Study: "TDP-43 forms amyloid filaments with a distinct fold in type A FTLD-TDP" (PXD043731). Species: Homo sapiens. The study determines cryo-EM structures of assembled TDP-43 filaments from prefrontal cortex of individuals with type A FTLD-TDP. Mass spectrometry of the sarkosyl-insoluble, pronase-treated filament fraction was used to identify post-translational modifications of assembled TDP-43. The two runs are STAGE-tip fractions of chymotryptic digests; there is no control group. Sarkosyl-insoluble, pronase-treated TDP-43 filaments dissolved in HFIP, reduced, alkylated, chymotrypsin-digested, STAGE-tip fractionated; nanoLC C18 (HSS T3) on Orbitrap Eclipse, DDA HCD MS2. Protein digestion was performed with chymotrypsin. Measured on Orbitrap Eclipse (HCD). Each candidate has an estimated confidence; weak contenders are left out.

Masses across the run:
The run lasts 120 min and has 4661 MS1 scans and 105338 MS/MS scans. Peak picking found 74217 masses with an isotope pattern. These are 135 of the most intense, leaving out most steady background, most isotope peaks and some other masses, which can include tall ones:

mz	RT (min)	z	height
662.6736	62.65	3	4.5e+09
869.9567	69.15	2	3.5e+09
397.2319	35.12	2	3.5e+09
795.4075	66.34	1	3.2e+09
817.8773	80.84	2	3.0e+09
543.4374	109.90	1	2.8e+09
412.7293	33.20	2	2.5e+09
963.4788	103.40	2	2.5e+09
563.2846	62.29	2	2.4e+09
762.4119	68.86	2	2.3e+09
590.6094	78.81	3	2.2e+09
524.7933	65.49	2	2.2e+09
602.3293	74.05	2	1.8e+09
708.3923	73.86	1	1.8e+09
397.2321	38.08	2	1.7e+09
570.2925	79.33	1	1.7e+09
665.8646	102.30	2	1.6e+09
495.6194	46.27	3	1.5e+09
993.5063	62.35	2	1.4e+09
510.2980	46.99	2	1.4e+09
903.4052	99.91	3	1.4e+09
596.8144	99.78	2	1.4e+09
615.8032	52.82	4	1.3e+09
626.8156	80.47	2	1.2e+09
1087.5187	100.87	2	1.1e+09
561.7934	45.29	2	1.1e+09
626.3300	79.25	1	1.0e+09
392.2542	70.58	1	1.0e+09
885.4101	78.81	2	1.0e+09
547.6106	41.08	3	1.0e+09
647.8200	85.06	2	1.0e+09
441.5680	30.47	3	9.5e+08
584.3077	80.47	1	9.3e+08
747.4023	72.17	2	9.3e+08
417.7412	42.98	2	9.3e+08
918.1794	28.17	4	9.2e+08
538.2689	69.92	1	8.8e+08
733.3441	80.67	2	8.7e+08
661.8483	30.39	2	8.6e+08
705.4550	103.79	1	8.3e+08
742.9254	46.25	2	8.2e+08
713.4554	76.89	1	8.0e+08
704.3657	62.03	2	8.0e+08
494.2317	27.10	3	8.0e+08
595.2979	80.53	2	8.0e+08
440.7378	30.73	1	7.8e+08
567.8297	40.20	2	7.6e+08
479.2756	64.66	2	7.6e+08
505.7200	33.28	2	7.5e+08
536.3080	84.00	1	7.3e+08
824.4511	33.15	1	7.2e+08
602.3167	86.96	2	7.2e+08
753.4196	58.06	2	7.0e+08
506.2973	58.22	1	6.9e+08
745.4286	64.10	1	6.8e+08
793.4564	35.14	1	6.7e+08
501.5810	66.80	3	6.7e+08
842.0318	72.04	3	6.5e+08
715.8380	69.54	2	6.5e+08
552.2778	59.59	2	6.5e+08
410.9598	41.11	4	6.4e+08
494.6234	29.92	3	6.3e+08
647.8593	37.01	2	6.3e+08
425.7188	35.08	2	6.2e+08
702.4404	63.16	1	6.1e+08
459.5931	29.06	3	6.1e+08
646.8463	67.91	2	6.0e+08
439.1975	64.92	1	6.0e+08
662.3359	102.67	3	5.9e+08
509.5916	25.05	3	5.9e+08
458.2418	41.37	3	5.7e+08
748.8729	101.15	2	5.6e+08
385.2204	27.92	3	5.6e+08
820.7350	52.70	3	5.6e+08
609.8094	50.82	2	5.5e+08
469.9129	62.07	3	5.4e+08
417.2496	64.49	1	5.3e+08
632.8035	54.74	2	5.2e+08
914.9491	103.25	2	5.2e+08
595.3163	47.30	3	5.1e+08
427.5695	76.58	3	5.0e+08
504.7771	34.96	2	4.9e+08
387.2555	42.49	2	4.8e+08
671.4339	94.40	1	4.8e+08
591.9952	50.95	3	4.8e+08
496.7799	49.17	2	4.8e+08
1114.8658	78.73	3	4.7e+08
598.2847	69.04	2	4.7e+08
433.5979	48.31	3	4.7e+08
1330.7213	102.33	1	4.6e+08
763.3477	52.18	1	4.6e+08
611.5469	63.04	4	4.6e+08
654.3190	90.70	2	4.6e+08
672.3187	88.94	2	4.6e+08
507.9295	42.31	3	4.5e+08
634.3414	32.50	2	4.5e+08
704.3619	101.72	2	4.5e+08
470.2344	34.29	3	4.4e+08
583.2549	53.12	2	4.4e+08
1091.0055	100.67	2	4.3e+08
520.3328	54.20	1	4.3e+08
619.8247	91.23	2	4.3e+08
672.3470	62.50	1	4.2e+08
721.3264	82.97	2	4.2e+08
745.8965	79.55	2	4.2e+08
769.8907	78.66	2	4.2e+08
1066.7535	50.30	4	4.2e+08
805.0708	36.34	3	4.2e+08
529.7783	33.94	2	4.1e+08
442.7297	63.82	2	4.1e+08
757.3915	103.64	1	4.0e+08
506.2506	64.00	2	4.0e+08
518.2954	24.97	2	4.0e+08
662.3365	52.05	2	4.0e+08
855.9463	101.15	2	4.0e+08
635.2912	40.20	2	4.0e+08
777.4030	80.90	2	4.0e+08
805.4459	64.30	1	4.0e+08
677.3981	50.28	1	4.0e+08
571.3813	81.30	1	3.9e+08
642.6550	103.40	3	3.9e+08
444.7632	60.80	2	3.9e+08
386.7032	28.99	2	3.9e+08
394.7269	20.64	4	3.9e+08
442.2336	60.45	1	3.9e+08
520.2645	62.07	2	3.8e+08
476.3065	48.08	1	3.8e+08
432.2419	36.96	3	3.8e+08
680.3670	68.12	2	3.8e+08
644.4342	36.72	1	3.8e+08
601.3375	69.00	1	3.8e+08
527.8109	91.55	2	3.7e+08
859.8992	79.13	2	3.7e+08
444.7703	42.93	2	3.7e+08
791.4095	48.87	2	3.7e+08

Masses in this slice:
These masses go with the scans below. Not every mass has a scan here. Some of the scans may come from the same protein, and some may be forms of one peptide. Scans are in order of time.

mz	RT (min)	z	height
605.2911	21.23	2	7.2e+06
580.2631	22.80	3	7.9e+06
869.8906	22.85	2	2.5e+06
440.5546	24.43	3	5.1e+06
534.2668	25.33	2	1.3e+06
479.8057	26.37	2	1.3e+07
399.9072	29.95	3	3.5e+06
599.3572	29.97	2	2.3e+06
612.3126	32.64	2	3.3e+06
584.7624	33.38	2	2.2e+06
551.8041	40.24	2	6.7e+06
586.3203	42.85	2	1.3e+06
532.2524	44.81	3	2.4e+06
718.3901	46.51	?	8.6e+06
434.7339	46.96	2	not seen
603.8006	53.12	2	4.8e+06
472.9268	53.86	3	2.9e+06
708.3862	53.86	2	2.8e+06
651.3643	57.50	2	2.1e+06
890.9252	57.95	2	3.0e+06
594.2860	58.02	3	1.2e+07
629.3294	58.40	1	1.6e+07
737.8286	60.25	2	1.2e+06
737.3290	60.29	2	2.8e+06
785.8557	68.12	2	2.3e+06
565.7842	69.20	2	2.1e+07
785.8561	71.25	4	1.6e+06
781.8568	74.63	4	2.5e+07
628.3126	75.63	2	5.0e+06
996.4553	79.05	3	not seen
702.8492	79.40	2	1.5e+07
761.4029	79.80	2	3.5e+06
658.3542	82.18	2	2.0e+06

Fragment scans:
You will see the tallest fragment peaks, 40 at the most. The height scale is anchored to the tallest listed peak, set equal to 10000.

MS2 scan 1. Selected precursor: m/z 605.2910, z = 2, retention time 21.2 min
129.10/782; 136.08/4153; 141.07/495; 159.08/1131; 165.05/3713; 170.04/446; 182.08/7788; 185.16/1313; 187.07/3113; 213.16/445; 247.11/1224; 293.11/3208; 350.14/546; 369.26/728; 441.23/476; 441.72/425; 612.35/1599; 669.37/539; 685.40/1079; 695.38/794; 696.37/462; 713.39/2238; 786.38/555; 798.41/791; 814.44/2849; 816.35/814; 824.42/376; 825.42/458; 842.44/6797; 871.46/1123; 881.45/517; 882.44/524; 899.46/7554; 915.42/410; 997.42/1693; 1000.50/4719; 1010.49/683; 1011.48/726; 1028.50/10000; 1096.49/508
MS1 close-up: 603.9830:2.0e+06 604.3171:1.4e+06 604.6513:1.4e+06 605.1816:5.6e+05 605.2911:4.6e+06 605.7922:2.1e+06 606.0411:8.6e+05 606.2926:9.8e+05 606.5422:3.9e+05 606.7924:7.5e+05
Identified fragments: 182.08 is y1 +Y | 997.42 is y8 | 1096.49 is y9 +V | 213.16 is b2 +IV | 369.26 is b3 +R | 612.35 is b5 +EN | 713.39 is b6 +T | 842.44 is b7 +E | 899.46 is b8 +G | 1028.50 is b9 +E | 293.11 is y2-18 | 350.14 is y3-18 | 695.38 is b6-18 | 824.42 is b7-18 | 825.42 is b7-17 | 881.45 is b8-18 | 882.44 is b8-17 | 441.23 is b8-18^2 | 1010.49 is b9-18 | 1011.48 is b9-17 | 185.16 is a2 | 685.40 is a6 | 814.44 is a7 | 871.46 is a8 | 1000.50 is a9 | 159.08 is internal EG-28 | 187.07 is internal EG | 136.08 is imm(Y)
ID: IVRENTEGEY
Confidence: secure, 99%
Protein: Isocitrate dehydrogenase [NAD] subunit gamma, mitochondrial (IDH3G, P51553)

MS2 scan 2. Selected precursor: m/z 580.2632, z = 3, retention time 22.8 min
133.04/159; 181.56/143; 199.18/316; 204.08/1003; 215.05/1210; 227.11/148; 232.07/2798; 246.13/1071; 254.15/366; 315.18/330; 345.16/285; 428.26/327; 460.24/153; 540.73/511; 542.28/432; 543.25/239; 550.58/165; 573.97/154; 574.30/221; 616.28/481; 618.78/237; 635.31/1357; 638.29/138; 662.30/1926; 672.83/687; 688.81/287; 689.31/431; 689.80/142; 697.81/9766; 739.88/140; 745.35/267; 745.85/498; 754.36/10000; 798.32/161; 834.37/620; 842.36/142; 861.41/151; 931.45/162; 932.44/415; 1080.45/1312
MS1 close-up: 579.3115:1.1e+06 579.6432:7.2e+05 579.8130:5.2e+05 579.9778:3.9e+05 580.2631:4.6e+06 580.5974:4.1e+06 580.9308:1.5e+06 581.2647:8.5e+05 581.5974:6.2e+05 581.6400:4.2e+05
Identified fragments: 638.29 is y6 | 798.32 is y7 +C[Carbamidomethyl] | 1080.45 is y10 +PGQ | 540.73 is y10^2 | 618.78 is y11^2 +R | 662.30 is y12^2 +S | 697.81 is y13^2 +A | 754.36 is y14^2 +I | 834.37 is y15^2 +C[Carbamidomethyl] | 232.07 is b2 +AC[Carbamidomethyl] | 345.16 is b3 +I | 688.81 is y13-18^2 | 689.31 is y13-17^2 | 745.35 is y14-18^2 | 745.85 is y14-17^2 | 204.08 is a2 | 315.18 is internal ASR | 428.26 is internal IASR | 133.04 is imm(C(cam))
ID: AC[Carbamidomethyl]IASRPGQC[Carbamidomethyl]GRADGY
Confidence: secure, 99%
Protein: Small ribosomal subunit protein eS8 (RPS8, P62241)

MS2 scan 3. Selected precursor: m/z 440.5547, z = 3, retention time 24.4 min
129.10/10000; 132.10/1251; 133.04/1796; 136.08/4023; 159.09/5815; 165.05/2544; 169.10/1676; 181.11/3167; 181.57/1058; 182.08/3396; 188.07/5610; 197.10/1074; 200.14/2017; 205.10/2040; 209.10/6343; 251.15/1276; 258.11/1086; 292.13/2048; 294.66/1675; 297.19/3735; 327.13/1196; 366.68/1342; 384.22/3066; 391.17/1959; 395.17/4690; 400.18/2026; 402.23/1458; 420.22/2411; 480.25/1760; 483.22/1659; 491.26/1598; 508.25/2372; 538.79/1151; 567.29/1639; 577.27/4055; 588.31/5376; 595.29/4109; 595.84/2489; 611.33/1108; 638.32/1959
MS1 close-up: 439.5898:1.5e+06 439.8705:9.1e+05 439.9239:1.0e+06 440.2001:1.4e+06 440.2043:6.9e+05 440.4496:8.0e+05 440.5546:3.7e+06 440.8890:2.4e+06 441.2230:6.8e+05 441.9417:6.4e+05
Identified fragments: 205.10 is y1 +W | 292.13 is y2 +S | 420.22 is y3 +K | 491.26 is y4 +A | 588.31 is y5 +P | 294.66 is y5^2 | 209.10 is b2 +HA | 395.17 is b4 +AD | 508.25 is b5 +I | 595.29 is b6 +S | 366.68 is b7^2 +H | 577.27 is b6-18 | 181.11 is a2 | 480.25 is a5 | 567.29 is a6 | 169.10 is internal PA | 200.14 is internal AK | 258.11 is internal AAD | 297.19 is internal PAK | 384.22 is internal PAKS | 159.09 is imm(W)
ID: HAADISHPAKSW
Confidence: secure, 99%
Protein: Dual specificity calcium/calmodulin-dependent 3',5'-cyclic nucleotide phosphodiesterase 1A (PDE1A, P54750)

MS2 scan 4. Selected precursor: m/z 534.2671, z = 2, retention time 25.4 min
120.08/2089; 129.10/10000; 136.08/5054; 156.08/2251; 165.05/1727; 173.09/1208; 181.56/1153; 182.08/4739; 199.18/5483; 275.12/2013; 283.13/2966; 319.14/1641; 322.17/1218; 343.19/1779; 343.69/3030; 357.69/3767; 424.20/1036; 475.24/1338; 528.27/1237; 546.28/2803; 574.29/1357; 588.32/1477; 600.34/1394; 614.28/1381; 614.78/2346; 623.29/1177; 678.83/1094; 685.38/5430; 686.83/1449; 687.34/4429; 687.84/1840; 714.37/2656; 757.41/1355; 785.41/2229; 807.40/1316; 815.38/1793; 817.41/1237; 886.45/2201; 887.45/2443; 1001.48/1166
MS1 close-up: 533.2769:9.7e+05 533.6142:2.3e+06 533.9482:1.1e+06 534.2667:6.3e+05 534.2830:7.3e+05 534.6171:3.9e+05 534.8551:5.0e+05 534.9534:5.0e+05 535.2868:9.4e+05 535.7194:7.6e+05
Identified fragments: 182.08 is y1 +Y | 283.13 is y2 +T | 275.12 is b2 +HH | 546.28 is b5 +TIG | 322.17 is b6^2 +P | 714.37 is b7 +A | 357.69 is b7^2 | 785.41 is b8 +A | 886.45 is b9 +T | 528.27 is b5-18 | 757.41 is a8 | 136.08 is imm(Y) | 887.45 is b9 M+1
ID: HHTIGPAATY
Confidence: secure, 99%
Protein: RNA binding protein fox-1 homolog 3 (RBFOX3, A6NFN3)

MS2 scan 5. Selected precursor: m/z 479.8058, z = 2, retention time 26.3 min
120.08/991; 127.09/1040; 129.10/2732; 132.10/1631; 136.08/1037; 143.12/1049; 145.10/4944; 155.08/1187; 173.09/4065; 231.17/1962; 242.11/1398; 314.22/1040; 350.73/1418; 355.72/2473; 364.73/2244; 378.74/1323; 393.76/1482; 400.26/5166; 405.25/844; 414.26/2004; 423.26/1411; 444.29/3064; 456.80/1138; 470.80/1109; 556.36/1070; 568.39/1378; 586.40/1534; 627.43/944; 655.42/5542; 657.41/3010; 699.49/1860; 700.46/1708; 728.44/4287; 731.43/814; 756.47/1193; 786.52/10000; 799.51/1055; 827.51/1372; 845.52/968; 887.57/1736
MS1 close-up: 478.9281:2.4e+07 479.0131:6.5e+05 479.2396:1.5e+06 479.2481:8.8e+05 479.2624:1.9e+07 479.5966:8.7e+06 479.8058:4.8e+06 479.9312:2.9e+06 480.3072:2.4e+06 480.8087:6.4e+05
Identified fragments: 132.10 is y1 +L | 231.17 is y2 +V | 586.40 is y5 +RKA | 699.49 is y6 +I | 786.52 is y7 +S | 393.76 is y7^2 | 887.57 is y8 +T | 444.29 is y8^2 | 173.09 is b2 +AT | 657.41 is b6 | 728.44 is b7 +A | 827.51 is b8 +V | 414.26 is b8^2 | 155.08 is b2-18 | 242.11 is b3-18 | 355.72 is b7-18^2 | 405.25 is b8-18^2 | 145.10 is a2 | 799.51 is a8 | 470.80 is precursor-18^2
ID: ATSIRKAVL
Confidence: secure, 99%
Protein: Isocitrate dehydrogenase [NAD] subunit gamma, mitochondrial (IDH3G, P51553)

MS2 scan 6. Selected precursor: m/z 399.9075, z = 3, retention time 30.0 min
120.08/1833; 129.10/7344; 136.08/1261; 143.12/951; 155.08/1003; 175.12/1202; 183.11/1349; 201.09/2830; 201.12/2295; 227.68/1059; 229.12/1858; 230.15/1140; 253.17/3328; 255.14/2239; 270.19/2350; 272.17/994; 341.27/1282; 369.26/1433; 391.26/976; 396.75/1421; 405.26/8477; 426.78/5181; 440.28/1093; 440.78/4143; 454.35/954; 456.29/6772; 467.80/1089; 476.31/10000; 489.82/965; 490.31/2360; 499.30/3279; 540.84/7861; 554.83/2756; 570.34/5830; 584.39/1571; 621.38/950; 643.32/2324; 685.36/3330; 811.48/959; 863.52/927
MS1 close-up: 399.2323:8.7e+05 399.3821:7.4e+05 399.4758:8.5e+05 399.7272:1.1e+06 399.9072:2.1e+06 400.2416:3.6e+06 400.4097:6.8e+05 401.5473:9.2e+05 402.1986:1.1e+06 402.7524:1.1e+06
Identified fragments: 270.19 is b2 +IR | 369.26 is b3 +V | 405.26 is b7^2 | 440.78 is b8^2 +A | 490.31 is b9^2 +V | 554.83 is b10^2 +E | 201.09 is y2-18 | 253.17 is b2-17 | 396.75 is b7-17^2 | 863.52 is b8-17 | 341.27 is a3
ID: IRVINGRAVEA
Confidence: secure, 99%
Protein: Isocitrate dehydrogenase [NAD] subunit gamma, mitochondrial (IDH3G, P51553)

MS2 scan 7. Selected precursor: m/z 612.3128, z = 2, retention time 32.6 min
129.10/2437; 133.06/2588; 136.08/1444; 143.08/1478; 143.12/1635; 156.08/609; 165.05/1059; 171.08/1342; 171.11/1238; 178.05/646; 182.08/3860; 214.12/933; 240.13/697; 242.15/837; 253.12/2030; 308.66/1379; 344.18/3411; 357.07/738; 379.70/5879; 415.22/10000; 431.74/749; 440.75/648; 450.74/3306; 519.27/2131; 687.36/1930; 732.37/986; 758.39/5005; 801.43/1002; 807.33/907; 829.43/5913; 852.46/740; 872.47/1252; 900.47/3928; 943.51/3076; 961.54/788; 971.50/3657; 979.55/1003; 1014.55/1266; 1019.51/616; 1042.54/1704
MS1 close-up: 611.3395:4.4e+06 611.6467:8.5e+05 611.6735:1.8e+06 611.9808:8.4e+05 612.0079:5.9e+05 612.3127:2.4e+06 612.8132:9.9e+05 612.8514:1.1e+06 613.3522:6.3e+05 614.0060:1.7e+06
Identified fragments: 182.08 is y1 +Y | 253.12 is y2 +A | 519.27 is b4 | 687.36 is b6 +PA | 344.18 is b6^2 | 758.39 is b7 +A | 379.70 is b7^2 | 829.43 is b8 +A | 415.22 is b8^2 | 900.47 is b9 +A | 450.74 is b9^2 | 971.50 is b10 +A | 1042.54 is b11 +A | 801.43 is a8 | 872.47 is a9 | 943.51 is a10 | 1014.55 is a11 | 143.08 is internal AA | 214.12 is internal AAA | 240.13 is internal PAA | 136.08 is imm(Y)
ID: RYAQPAAAAAAY
Confidence: secure, 99%
Protein: RNA binding protein fox-1 homolog 3 (RBFOX3, A6NFN3)

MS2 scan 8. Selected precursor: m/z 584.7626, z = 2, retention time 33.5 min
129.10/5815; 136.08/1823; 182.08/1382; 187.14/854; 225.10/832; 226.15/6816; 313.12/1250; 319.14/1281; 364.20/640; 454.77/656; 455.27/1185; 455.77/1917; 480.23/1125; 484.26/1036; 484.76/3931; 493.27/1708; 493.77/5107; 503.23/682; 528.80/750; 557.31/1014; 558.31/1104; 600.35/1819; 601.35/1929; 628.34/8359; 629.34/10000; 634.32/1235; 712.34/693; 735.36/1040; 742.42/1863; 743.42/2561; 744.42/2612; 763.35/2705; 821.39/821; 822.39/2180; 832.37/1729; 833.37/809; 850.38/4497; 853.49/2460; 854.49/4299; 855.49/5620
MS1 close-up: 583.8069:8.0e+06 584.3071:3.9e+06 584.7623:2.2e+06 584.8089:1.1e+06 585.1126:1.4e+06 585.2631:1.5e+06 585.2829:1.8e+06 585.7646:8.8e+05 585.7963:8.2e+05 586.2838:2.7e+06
Identified fragments: 182.08 is y1 +Y | 319.14 is y2 +H | 763.35 is b5 | 850.38 is b6 +S | 832.37 is b6-18 | 833.37 is b6-17 | 735.36 is a5 | 822.39 is a6 | 136.08 is imm(Y)
ID: RQWYESHY
Confidence: secure, 99%
Protein: Small ribosomal subunit protein eS8 (RPS8, P62241)

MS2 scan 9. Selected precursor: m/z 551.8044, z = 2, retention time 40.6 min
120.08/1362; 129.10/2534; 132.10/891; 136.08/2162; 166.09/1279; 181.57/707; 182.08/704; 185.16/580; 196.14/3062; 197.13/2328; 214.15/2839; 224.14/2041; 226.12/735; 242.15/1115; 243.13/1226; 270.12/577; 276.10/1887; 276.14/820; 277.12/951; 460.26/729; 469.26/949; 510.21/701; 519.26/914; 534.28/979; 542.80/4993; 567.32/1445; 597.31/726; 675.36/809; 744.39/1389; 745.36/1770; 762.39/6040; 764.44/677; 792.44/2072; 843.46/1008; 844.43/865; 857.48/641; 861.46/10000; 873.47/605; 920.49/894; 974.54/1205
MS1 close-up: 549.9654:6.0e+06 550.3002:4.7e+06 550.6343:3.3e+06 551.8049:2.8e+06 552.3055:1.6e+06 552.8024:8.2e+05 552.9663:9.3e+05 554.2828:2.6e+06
Identified fragments: 166.09 is y1 +F | 519.26 is y4 +PQQ | 675.36 is y5 +R | 762.39 is y6 +S | 861.46 is y7 +V | 974.54 is y8 +L | 242.15 is b2 +QL | 276.14 is y2-18 | 277.12 is y2-17 | 745.36 is y6-17 | 844.43 is y7-17 | 224.14 is b2-18 | 567.32 is b5-17 | 792.44 is b7-17 | 920.49 is b8-17 | 460.26 is b8-18^2 | 214.15 is a2 | 542.80 is precursor-18^2 | 226.12 is internal PQ | 120.08 is imm(F)
ID: QLVSRPQQF
Confidence: secure, 99%
Protein: Isocitrate dehydrogenase [NAD] subunit gamma, mitochondrial (IDH3G, P51553)

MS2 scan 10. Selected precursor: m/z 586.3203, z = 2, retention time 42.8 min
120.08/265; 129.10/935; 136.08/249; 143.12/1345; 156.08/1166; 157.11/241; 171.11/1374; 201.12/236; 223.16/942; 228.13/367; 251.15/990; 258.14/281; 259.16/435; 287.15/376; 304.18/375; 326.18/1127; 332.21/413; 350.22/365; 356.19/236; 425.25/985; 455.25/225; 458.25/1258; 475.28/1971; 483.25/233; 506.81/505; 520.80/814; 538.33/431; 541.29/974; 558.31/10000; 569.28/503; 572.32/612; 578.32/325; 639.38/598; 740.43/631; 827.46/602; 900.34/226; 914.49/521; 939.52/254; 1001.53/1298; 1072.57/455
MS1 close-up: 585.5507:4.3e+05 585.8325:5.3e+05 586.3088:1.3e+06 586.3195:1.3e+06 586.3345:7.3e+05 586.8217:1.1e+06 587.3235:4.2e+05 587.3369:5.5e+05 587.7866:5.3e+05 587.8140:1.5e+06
Identified fragments: 156.08 is y1 +H | 326.18 is y3 +GL | 425.25 is y4 +V | 538.33 is y5 +I | 639.38 is y6 +T | 740.43 is y7 +T | 827.46 is y8 +S | 914.49 is y9 +S | 1001.53 is y10 +S | 1072.57 is y11 +A | 171.11 is b2 +VA | 258.14 is b3 +S | 251.15 is y2-18 | 143.12 is a2
ID: VASSSTTIVGLH
Confidence: secure, 99%
Protein: Dual specificity calcium/calmodulin-dependent 3',5'-cyclic nucleotide phosphodiesterase 1A (PDE1A, P54750)

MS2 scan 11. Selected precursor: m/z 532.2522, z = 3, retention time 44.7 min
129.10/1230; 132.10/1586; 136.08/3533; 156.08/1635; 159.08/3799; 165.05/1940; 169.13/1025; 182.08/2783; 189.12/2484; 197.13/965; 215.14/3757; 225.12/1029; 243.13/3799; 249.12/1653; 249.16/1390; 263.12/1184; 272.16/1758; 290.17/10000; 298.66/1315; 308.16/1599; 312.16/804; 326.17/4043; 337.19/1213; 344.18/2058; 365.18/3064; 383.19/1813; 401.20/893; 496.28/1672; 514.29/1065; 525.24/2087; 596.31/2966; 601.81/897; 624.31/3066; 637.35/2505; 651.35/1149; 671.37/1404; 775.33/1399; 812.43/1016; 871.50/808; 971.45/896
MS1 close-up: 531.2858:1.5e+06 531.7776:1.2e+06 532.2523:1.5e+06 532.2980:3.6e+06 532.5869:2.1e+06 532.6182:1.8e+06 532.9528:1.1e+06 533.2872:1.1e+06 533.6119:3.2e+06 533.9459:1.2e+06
Identified fragments: 156.08 is y1 +H | 775.33 is y6 | 971.45 is y8 +PV | 525.24 is b4 | 263.12 is b4^2 | 624.31 is b5 +V | 596.31 is a5
ID: RHAC[Carbamidomethyl]VPVDFEEVH
Confidence: favoured, 80%
Protein: Isocitrate dehydrogenase [NAD] subunit gamma, mitochondrial (IDH3G, P51553), if the peptide is right

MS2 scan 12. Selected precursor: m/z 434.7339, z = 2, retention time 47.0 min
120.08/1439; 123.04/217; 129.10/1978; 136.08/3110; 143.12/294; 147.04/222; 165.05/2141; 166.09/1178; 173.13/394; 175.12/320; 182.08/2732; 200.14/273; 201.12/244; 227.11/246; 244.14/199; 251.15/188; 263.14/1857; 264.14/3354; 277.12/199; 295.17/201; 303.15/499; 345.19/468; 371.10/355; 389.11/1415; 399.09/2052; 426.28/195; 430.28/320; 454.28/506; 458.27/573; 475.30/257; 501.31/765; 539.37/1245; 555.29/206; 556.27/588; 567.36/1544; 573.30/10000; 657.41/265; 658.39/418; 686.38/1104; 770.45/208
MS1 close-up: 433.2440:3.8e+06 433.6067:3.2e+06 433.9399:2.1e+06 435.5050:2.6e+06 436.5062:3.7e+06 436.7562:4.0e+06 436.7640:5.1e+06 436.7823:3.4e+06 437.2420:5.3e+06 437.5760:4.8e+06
Identified fragments: 182.08 is y1 +Y | 295.17 is y2 +L | 345.19 is b3 +RTS | 458.27 is b4 +L | 573.30 is b5 +D | 686.38 is b6 +L | 555.29 is b5-18 | 556.27 is b5-17 | 430.28 is a4 | 658.39 is a6 | 173.13 is internal SL-28 | 201.12 is internal SL | 136.08 is imm(Y)
ID: RTSLDLY with an M+1 precursor
Confidence: probable, 90%
Other contenders: SRTIDIY with an M+1 precursor [outside chance, 5%]
Another sequence also explains some of the peaks.
Protein: Isocitrate dehydrogenase [NAD] subunit gamma, mitochondrial (IDH3G, P51553)

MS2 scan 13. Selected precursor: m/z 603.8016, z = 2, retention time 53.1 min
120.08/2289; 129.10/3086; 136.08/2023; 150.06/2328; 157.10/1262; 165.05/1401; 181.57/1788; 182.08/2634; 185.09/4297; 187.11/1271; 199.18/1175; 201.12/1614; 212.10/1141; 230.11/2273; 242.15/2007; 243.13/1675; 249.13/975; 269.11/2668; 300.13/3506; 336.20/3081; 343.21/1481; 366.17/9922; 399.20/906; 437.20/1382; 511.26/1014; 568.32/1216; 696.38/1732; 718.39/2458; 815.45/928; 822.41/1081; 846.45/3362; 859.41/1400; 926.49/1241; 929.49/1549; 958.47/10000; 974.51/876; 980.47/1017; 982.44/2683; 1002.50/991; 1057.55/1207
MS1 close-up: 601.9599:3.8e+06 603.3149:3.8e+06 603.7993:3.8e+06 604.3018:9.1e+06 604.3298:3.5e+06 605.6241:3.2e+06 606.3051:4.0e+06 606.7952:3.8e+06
Identified fragments: 150.06 is y1 +M | 249.13 is y2 +V | 187.11 is b2 +VS | 343.21 is b3 +R | 568.32 is b5 +PQ | 696.38 is b6 +Q | 958.47 is b8 +FD | 1057.55 is b9 +V | 120.08 is imm(F)
ID: VSRPQQFDVM
Confidence: secure, 99%
Protein: Isocitrate dehydrogenase [NAD] subunit gamma, mitochondrial (IDH3G, P51553)

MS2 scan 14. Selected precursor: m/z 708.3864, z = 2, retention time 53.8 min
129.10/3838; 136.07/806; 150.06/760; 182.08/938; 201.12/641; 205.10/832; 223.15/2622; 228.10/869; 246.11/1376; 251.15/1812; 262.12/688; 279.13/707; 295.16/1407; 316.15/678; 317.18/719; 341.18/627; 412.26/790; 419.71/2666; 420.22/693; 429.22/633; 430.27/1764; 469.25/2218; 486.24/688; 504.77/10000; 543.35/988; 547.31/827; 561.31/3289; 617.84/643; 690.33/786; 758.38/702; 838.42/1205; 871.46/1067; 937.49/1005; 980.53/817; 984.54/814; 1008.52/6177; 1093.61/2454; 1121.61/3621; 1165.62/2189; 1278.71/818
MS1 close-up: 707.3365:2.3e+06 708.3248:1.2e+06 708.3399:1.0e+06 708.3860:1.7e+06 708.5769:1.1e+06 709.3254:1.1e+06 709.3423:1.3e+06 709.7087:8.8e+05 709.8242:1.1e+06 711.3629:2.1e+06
Identified fragments: 182.08 is y1 +Y | 295.16 is y2 +L | 1165.62 is y10 | 1278.71 is y11 +I | 251.15 is b2 +HI | 838.42 is b7 | 419.71 is b7^2 | 937.49 is b8 +V | 469.25 is b8^2 | 1008.52 is b9 +A | 504.77 is b9^2 | 1121.61 is b10 +I | 561.31 is b10^2 | 617.84 is b11^2 +L | 223.15 is a2 | 980.53 is a9 | 1093.61 is a10 | 136.07 is imm(Y)
ID: HIQTRSDVAILY
Confidence: secure, 99%
Protein: Dual specificity calcium/calmodulin-dependent 3',5'-cyclic nucleotide phosphodiesterase 1A (PDE1A, P54750)

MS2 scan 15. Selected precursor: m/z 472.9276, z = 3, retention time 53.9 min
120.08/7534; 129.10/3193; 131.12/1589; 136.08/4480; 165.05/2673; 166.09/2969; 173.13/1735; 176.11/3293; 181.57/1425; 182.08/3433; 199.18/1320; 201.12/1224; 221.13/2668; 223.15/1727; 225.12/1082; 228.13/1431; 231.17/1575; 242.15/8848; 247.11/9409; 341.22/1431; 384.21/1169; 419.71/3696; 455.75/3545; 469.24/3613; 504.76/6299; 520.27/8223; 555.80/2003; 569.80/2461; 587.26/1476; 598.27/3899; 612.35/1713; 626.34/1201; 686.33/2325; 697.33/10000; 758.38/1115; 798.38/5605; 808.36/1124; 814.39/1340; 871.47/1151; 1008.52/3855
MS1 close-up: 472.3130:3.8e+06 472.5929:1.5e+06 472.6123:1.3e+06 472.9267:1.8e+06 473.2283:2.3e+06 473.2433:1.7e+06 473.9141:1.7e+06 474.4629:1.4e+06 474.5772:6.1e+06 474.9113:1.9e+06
Identified fragments: 182.08 is y1 +Y | 419.71 is b7^2 | 469.24 is b8^2 +V | 1008.52 is b9 +A | 504.76 is b9^2 | 223.15 is a2 | 136.08 is imm(Y)
ID: HIQTRSDVAILY with an M+1 precursor
Confidence: probable, 90%
Protein: Dual specificity calcium/calmodulin-dependent 3',5'-cyclic nucleotide phosphodiesterase 1A (PDE1A, P54750)

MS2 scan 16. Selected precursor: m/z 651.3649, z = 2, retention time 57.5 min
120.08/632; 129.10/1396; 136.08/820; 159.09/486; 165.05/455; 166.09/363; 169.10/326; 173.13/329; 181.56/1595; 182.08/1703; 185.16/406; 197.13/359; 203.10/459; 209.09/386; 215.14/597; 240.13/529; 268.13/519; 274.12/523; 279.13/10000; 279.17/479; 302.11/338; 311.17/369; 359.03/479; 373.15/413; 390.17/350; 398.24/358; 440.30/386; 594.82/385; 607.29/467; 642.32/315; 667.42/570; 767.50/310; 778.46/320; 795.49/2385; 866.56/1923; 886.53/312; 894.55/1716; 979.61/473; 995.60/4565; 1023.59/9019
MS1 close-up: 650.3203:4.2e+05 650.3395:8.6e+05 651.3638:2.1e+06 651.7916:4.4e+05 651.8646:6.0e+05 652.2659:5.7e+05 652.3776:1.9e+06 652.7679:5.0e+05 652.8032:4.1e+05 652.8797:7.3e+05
Identified fragments: 182.08 is y1 +Y | 279.13 is y2 +P | 440.30 is b4 | 667.42 is b7 +GGL | 795.49 is b8 +Q | 398.24 is b8^2 | 894.55 is b9 +V | 1023.59 is b10 +E | 390.17 is y3-18 | 778.46 is b8-17 | 185.16 is a2 | 866.56 is a9 | 995.60 is a10 | 136.08 is imm(Y)
ID: VLARGGLQVEPY
Confidence: secure, 98%
Protein: Matrix metalloproteinase-28 (MMP28, Q9H239)

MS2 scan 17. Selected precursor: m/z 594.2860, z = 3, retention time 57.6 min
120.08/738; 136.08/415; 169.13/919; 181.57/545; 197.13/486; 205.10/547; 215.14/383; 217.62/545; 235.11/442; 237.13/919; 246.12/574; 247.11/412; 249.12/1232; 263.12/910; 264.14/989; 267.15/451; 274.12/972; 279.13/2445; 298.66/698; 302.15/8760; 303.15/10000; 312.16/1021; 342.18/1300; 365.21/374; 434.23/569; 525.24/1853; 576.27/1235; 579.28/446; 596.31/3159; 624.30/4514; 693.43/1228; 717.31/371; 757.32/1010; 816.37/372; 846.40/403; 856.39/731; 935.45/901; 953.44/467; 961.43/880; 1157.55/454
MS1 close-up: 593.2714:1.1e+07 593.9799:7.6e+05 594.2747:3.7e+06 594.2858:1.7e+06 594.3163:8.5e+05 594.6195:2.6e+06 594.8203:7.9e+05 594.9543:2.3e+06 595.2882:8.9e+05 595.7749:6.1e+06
Identified fragments: 342.18 is y3 +HVS | 846.40 is y7 | 961.43 is y8 +D | 1157.55 is y10 +PV | 579.28 is y10^2 | 365.21 is b3 +RHA | 525.24 is b4 +C[Carbamidomethyl] | 263.12 is b4^2 | 624.30 is b5 +V | 935.45 is b8 +PVD | 596.31 is a5 | 312.16 is internal PVD | 717.31 is internal PVDFEE | 120.08 is imm(F)
ID: RHAC[Carbamidomethyl]VPVDFEEVHVS
Confidence: probable, 90%
Protein: Isocitrate dehydrogenase [NAD] subunit gamma, mitochondrial (IDH3G, P51553)

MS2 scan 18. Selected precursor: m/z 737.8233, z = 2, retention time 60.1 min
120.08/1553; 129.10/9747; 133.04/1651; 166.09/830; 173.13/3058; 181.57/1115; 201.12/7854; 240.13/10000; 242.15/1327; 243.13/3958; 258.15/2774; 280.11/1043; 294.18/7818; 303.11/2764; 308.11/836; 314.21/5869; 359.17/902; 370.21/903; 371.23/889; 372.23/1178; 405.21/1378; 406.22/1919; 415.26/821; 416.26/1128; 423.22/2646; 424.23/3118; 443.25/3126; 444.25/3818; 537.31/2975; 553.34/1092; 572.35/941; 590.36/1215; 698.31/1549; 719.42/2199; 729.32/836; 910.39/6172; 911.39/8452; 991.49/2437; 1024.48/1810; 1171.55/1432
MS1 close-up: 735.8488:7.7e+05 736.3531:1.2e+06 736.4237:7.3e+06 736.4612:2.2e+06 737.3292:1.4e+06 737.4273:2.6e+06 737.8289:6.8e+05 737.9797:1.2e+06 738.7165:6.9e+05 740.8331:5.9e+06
Identified fragments: 698.31 is y6 | 910.39 is y8 +PD | 303.11 is b3 +AAC[Carbamidomethyl] | 120.08 is imm(F) | 133.04 is imm(C(cam)) | 911.39 is y8 M+1
ID: AAC[Carbamidomethyl]FLPDSSRADY with an M+2 precursor
Confidence: outside chance, 35%
Protein: Protein prune homolog 2 (PRUNE2, Q8WUY3), if the peptide is right

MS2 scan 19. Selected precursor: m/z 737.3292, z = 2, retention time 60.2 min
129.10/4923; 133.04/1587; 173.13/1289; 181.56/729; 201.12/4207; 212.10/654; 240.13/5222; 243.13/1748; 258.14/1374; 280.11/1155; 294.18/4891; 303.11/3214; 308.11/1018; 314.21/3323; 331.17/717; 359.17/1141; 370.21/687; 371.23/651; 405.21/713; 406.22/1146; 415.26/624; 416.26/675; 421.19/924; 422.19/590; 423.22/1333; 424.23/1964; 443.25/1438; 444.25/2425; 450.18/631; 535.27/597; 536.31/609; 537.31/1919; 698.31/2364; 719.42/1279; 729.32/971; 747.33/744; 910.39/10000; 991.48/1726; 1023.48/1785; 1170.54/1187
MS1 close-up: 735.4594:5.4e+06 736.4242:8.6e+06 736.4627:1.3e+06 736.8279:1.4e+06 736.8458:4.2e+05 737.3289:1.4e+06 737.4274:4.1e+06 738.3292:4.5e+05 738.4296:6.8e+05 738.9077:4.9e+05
Identified fragments: 698.31 is y6 | 910.39 is y8 +PD | 1023.48 is y9 +L | 1170.54 is y10 +F | 303.11 is b3 +AAC[Carbamidomethyl] | 450.18 is b4 +F | 422.19 is a4 | 331.17 is internal SSR | 421.19 is internal C[Carbamidomethyl]FL | 133.04 is imm(C(cam))
ID: AAC[Carbamidomethyl]FLPDSSRADY with an M+1 precursor
Confidence: probable, 90%
Protein: Protein prune homolog 2 (PRUNE2, Q8WUY3)

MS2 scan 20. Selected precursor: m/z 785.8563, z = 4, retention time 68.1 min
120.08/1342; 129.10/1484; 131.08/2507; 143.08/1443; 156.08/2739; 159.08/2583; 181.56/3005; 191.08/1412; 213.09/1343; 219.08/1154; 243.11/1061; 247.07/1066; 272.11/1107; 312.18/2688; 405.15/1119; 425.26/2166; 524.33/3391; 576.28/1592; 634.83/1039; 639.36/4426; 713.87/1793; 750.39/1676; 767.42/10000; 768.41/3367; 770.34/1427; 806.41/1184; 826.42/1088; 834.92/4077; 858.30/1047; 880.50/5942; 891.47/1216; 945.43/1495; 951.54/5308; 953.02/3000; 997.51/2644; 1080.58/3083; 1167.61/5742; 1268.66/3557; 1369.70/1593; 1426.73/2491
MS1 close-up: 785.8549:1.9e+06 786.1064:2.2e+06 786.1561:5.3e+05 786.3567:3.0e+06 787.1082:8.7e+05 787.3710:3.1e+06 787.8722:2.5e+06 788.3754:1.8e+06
Identified fragments: 156.08 is y1 +H | 312.18 is y2 +R | 425.26 is y3 +I | 524.33 is y4 +V | 639.36 is y5 +D | 767.42 is y6 +Q | 880.50 is y7 +I | 951.54 is y8 +A | 1080.58 is y9 +E | 1167.61 is y10 +S | 1268.66 is y11 +T | 634.83 is y11^2 | 1369.70 is y12 +T | 1426.73 is y13 +G | 713.87 is y13^2 | 806.41 is y15^2 +GQ | 834.92 is y16^2 +G | 891.47 is y17^2 +I | 997.51 is y19^2 +PD | 159.08 is b2 +AS | 405.15 is b4 +MD | 750.39 is y6-17 | 826.42 is y16-17^2 | 272.11 is b3-18 | 131.08 is a2 | 191.08 is internal SM-28 | 213.09 is internal PD | 219.08 is internal SM | 243.11 is internal GGQ | 247.07 is internal MD
ID: ASMDNENM[Oxidation]HTPDIGGQGTTSEAIQDVIRH
Confidence: probable, 95%
Protein: Isocitrate dehydrogenase [NAD] subunit gamma, mitochondrial (IDH3G, P51553)

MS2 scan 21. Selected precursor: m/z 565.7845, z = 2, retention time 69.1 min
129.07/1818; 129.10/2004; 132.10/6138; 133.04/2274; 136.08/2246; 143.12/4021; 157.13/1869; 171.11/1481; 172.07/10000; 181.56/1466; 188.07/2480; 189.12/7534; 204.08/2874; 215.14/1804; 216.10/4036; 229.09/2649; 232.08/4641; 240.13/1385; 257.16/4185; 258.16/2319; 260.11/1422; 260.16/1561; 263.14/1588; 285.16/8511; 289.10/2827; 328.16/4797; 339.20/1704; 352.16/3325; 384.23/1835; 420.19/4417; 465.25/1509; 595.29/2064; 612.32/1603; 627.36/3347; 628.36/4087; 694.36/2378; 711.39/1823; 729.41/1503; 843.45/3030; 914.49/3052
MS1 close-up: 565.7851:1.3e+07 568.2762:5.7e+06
Identified fragments: 132.10 is y1 +L | 189.12 is y2 +G | 260.16 is y3 +A | 420.19 is y4 +C[Carbamidomethyl] | 172.07 is b2 +GN | 285.16 is b3 +I | 384.23 is b4 +V | 612.32 is b6 +NN | 711.39 is b7 +V | 171.11 is y2-18 | 595.29 is b6-17 | 694.36 is b7-17 | 257.16 is a3 | 129.07 is internal AG | 204.08 is internal C[Carbamidomethyl]A-28 | 229.09 is internal NN | 232.08 is internal C[Carbamidomethyl]A | 260.11 is internal VC[Carbamidomethyl] | 289.10 is internal C[Carbamidomethyl]AG | 328.16 is internal VNN | 133.04 is imm(C(cam))
ID: GNIVNNVC[Carbamidomethyl]AGL
Confidence: secure, 99%
Protein: Isocitrate dehydrogenase [NAD] subunit gamma, mitochondrial (IDH3G, P51553)

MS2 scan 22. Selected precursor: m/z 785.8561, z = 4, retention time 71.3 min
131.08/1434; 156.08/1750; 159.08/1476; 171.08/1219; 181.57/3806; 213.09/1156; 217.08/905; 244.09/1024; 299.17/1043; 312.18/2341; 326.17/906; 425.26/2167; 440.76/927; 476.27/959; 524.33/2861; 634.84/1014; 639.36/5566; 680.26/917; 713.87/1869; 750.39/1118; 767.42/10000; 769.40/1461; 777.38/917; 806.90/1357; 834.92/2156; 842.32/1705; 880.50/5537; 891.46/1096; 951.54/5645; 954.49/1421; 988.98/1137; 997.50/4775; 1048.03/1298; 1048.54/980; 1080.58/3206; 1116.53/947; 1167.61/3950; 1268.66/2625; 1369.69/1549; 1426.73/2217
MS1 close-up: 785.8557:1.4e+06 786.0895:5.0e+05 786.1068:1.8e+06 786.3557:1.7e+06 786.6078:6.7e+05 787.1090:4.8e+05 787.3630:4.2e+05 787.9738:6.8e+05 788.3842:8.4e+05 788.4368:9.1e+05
Same precursor as scan 20, but 3 min later. The peaks in common include that scan's y10, y11, y11^2, y13, y13^2, y16^2, y17^2 and y19^2.
Identified fragments: 156.08 is y1 +H | 312.18 is y2 +R | 425.26 is y3 +I | 524.33 is y4 +V | 639.36 is y5 +D | 767.42 is y6 +Q | 880.50 is y7 +I | 440.76 is y7^2 | 951.54 is y8 +A | 476.27 is y8^2 | 1080.58 is y9 +E | 1167.61 is y10 +S | 1268.66 is y11 +T | 634.84 is y11^2 | 1426.73 is y13 +GT | 713.87 is y13^2 | 834.92 is y16^2 +GGQ | 891.46 is y17^2 +I | 997.50 is y19^2 +PD | 1048.03 is y20^2 +T | 159.08 is b2 +AS | 680.26 is b12^2 | 750.39 is y6-17 | 988.98 is y19-17^2 | 131.08 is a2 | 213.09 is internal PD | 217.08 is internal SE | 244.09 is internal NE | 326.17 is internal PDI
ID: ASMDNENM[Oxidation]HTPDIGGQGTTSEAIQDVIRH
Confidence: uncertain, 50%
Other contenders: ASM[Oxidation]DNENMHTPDIGGQGTTSEAIQDVIRH [uncertain, 45%]
The doubt is over which residue is modified.
Protein: Isocitrate dehydrogenase [NAD] subunit gamma, mitochondrial (IDH3G, P51553)

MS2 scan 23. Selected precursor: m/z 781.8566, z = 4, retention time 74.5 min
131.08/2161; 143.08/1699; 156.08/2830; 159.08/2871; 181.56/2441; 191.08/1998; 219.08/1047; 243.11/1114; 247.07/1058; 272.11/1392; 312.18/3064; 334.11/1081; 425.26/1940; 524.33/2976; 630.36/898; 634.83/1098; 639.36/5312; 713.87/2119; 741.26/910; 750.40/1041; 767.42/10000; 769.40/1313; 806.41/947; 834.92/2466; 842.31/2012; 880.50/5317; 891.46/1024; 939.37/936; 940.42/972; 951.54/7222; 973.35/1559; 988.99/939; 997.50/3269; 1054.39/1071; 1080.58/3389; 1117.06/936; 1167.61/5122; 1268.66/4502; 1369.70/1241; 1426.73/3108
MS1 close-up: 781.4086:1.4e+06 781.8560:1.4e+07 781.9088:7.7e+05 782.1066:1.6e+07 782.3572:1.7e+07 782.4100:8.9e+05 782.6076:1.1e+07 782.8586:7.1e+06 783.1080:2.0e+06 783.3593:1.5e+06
Against scan 20, this peptide measures about 16.00 Da lighter. Shared peaks include that scan's y11^2, y12, y13, y13^2, y15^2, y16^2, y17^2 and y19^2.
Identified fragments: 156.08 is y1 +H | 312.18 is y2 +R | 425.26 is y3 +I | 524.33 is y4 +V | 639.36 is y5 +D | 767.42 is y6 +Q | 880.50 is y7 +I | 951.54 is y8 +A | 1080.58 is y9 +E | 1167.61 is y10 +S | 1268.66 is y11 +T | 634.83 is y11^2 | 1369.70 is y12 +T | 1426.73 is y13 +G | 713.87 is y13^2 | 806.41 is y15^2 +GQ | 834.92 is y16^2 +G | 891.46 is y17^2 +I | 997.50 is y19^2 +PD | 159.08 is b2 +AS | 750.40 is y6-17 | 988.99 is y19-17^2 | 272.11 is b3-18 | 131.08 is a2 | 191.08 is internal SM-28 | 219.08 is internal SM | 243.11 is internal GGQ | 247.07 is internal MD | 334.11 is internal SMD
ID: ASMDNENMHTPDIGGQGTTSEAIQDVIRH
Confidence: secure, 99%
Protein: Isocitrate dehydrogenase [NAD] subunit gamma, mitochondrial (IDH3G, P51553)

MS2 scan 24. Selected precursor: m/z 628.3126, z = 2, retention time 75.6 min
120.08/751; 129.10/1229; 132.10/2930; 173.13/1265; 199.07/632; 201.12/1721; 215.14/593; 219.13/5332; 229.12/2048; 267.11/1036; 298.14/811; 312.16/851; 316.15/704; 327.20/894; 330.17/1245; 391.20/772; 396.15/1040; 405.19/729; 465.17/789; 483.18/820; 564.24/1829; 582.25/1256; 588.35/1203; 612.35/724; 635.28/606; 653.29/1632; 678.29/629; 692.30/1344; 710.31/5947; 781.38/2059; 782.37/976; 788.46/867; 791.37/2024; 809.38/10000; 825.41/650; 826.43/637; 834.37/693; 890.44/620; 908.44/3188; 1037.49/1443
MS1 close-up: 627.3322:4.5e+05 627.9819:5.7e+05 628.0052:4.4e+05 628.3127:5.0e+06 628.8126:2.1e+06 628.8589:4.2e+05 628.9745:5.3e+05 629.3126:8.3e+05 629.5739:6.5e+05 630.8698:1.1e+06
Identified fragments: 132.10 is y1 +L | 219.13 is y2 +S | 267.11 is b2 +EH | 396.15 is b3 +E | 483.18 is b4 +S | 582.25 is b5 +V | 653.29 is b6 +A | 710.31 is b7 +G | 809.38 is b8 +V | 405.19 is b8^2 | 908.44 is b9 +V | 1037.49 is b10 +E | 201.12 is y2-18 | 330.17 is y3-18 | 465.17 is b4-18 | 564.24 is b5-18 | 635.28 is b6-18 | 692.30 is b7-18 | 791.37 is b8-18 | 890.44 is b9-18 | 781.38 is a8 | 229.12 is internal VE | 298.14 is internal ESV-18 | 316.15 is internal ESV | 327.20 is internal VAGV
ID: EHESVAGVVESL
Confidence: secure, 99%
Protein: Isocitrate dehydrogenase [NAD] subunit gamma, mitochondrial (IDH3G, P51553)

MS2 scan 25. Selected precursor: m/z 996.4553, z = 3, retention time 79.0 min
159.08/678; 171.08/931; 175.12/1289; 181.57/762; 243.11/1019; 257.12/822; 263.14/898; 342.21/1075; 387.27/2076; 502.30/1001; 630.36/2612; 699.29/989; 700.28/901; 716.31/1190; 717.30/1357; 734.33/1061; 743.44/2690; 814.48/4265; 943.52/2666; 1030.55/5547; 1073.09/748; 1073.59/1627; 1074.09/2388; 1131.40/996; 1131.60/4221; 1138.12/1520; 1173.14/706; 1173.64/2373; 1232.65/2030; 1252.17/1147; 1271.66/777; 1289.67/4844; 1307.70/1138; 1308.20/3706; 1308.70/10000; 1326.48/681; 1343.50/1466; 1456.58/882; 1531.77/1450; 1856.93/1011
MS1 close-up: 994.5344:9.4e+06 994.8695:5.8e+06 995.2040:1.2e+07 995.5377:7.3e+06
Relative to scan 23, the neutral mass is about 137.05 Da lighter. The peaks in common include scan 23's b2. Shifted by that mass: that scan's y2 to 175.12 (y1 here), y4 to 387.27 (y3 here), y5 to 502.30 (y4 here), y6 to 630.36 (y5 here), y7 to 743.44 (y6 here).
Identified fragments: 175.12 is y1 +R | 387.27 is y3 +VI | 502.30 is y4 +D | 630.36 is y5 +Q | 743.44 is y6 +I | 814.48 is y7 +A | 943.52 is y8 +E | 1030.55 is y9 +S | 1131.60 is y10 +T | 1232.65 is y11 +T | 1289.67 is y12 +G | 1531.77 is y15 +GGQ | 1856.93 is y18 +PDI | 159.08 is b2 +AS | 1343.50 is b12 | 1456.58 is b13 +I | 1271.66 is y12-18 | 1326.48 is b12-17 | 243.11 is internal GGQ
ID: ASMDNENMHTPDIGGQGTTSEAIQDVIR
Confidence: secure, 99%
Protein: Isocitrate dehydrogenase [NAD] subunit gamma, mitochondrial (IDH3G, P51553)

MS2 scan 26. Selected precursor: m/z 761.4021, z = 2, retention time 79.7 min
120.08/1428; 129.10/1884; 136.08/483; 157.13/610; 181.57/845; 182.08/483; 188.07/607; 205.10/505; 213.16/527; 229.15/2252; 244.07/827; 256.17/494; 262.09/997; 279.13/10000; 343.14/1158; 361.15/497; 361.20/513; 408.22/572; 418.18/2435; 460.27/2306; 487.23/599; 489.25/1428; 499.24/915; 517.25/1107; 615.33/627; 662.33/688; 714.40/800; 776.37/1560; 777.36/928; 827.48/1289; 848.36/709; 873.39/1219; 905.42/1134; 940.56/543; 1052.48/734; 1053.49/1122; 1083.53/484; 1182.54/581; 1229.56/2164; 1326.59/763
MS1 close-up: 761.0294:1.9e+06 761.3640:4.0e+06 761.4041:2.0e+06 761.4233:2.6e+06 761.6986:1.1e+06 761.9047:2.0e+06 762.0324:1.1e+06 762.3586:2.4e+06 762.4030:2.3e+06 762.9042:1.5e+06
Identified fragments: 182.08 is y1 +Y | 279.13 is y2 +P | 615.33 is b5 | 714.40 is b6 +V | 827.48 is b7 +L | 940.56 is b8 +I | 487.23 is internal NC[Carbamidomethyl]IV | 136.08 is imm(Y)
ID: VKNC[Carbamidomethyl]IVLIDSTPY
Confidence: secure, 99%
Protein: Small ribosomal subunit protein eS8 (RPS8, P62241)

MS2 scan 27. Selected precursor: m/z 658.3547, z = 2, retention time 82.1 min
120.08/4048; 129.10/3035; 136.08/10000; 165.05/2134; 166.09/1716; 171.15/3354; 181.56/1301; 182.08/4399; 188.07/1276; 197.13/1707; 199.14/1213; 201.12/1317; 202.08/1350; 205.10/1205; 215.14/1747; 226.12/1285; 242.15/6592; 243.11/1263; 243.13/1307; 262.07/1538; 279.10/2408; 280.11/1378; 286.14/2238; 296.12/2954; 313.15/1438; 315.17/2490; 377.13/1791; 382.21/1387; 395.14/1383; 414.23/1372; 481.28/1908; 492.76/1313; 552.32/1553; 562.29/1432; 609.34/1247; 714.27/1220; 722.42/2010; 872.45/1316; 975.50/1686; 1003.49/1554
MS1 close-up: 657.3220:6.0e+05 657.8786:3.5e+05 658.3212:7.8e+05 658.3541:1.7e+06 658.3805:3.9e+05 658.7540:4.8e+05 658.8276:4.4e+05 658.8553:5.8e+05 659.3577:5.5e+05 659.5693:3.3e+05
Identified fragments: 182.08 is y1 +Y | 296.12 is y2 +N | 975.50 is y11 | 242.15 is b3 +AGL | 552.32 is b7 | 609.34 is b8 +G | 722.42 is b9 +L | 279.10 is y2-17 | 243.11 is internal GAN | 136.08 is imm(Y)
ID: AGLVGGPGLVAGANY
Confidence: secure, 99%
Protein: Isocitrate dehydrogenase [NAD] subunit gamma, mitochondrial (IDH3G, P51553)

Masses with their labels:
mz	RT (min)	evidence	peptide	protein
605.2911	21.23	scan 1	IVRENTEGEY	IDH3G
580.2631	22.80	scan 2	AC[Carbamidomethyl]IASRPGQC[Carbamidomethyl]GRADGY	RPS8
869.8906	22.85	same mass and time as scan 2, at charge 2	AC[Carbamidomethyl]IASRPGQC[Carbamidomethyl]GRADGY	RPS8
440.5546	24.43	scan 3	HAADISHPAKSW	PDE1A
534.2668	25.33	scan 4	HHTIGPAATY	RBFOX3
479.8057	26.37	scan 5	ATSIRKAVL	IDH3G
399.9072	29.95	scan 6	IRVINGRAVEA	IDH3G
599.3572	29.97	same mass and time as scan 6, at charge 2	IRVINGRAVEA	IDH3G
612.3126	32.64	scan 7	RYAQPAAAAAAY	RBFOX3
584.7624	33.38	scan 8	RQWYESHY	RPS8
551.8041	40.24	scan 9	QLVSRPQQF	IDH3G
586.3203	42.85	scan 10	VASSSTTIVGLH	PDE1A
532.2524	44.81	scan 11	RHAC[Carbamidomethyl]VPVDFEEVH (uncertain)	IDH3G, if the peptide is right
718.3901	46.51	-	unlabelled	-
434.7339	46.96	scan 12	RTSLDLY with an M+1 precursor	IDH3G
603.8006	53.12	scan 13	VSRPQQFDVM	IDH3G
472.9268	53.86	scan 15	HIQTRSDVAILY with an M+1 precursor	PDE1A
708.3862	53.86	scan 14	HIQTRSDVAILY	PDE1A
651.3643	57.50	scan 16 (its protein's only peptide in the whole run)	VLARGGLQVEPY	MMP28 (rests on one peptide)
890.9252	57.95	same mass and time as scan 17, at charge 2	RHAC[Carbamidomethyl]VPVDFEEVHVS	IDH3G
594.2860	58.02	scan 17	RHAC[Carbamidomethyl]VPVDFEEVHVS	IDH3G
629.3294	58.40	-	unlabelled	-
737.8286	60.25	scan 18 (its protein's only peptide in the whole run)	AAC[Carbamidomethyl]FLPDSSRADY with an M+2 precursor (only a guess)	PRUNE2, if the peptide is right (rests on one peptide)
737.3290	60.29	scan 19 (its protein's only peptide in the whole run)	AAC[Carbamidomethyl]FLPDSSRADY with an M+1 precursor	PRUNE2 (rests on one peptide)
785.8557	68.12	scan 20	ASMDNENM[Oxidation]HTPDIGGQGTTSEAIQDVIRH	IDH3G
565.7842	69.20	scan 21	GNIVNNVC[Carbamidomethyl]AGL	IDH3G
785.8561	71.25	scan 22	ASMDNENM[Oxidation]HTPDIGGQGTTSEAIQDVIRH (site uncertain)	IDH3G
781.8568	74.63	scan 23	ASMDNENMHTPDIGGQGTTSEAIQDVIRH	IDH3G
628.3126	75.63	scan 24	EHESVAGVVESL	IDH3G
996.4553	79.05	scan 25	ASMDNENMHTPDIGGQGTTSEAIQDVIR	IDH3G
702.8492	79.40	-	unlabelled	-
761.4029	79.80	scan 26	VKNC[Carbamidomethyl]IVLIDSTPY	RPS8
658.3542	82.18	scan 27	AGLVGGPGLVAGANY	IDH3G

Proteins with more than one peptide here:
- Scans 1, 5, 6, 9, 12, 13, 17, 20, 21, 22, 23, 24, 25 and 27: 12 peptides of Isocitrate dehydrogenase [NAD] subunit gamma, mitochondrial (IDH3G, P51553). These scans cover residues 78-92, 136-142, 165-174, 178-189, 259-270, 277-299 and 345-393 of its 393 residues. Scan 11 may belong here too.
- Scans 2, 8 and 26: 3 peptides of Small ribosomal subunit protein eS8 (RPS8, P62241). These scans cover residues 97-117 and 173-188 of its 208 residues.
- Scans 3, 10, 14 and 15: 3 peptides of Dual specificity calcium/calmodulin-dependent 3',5'-cyclic nucleotide phosphodiesterase 1A (PDE1A, P54750). These scans cover residues 271-282, 363-374 and 456-467 of its 535 residues.
- Scans 4 and 7: 2 peptides of RNA binding protein fox-1 homolog 3 (RBFOX3, A6NFN3). These scans cover residues 272-283 and 298-307 of its 312 residues.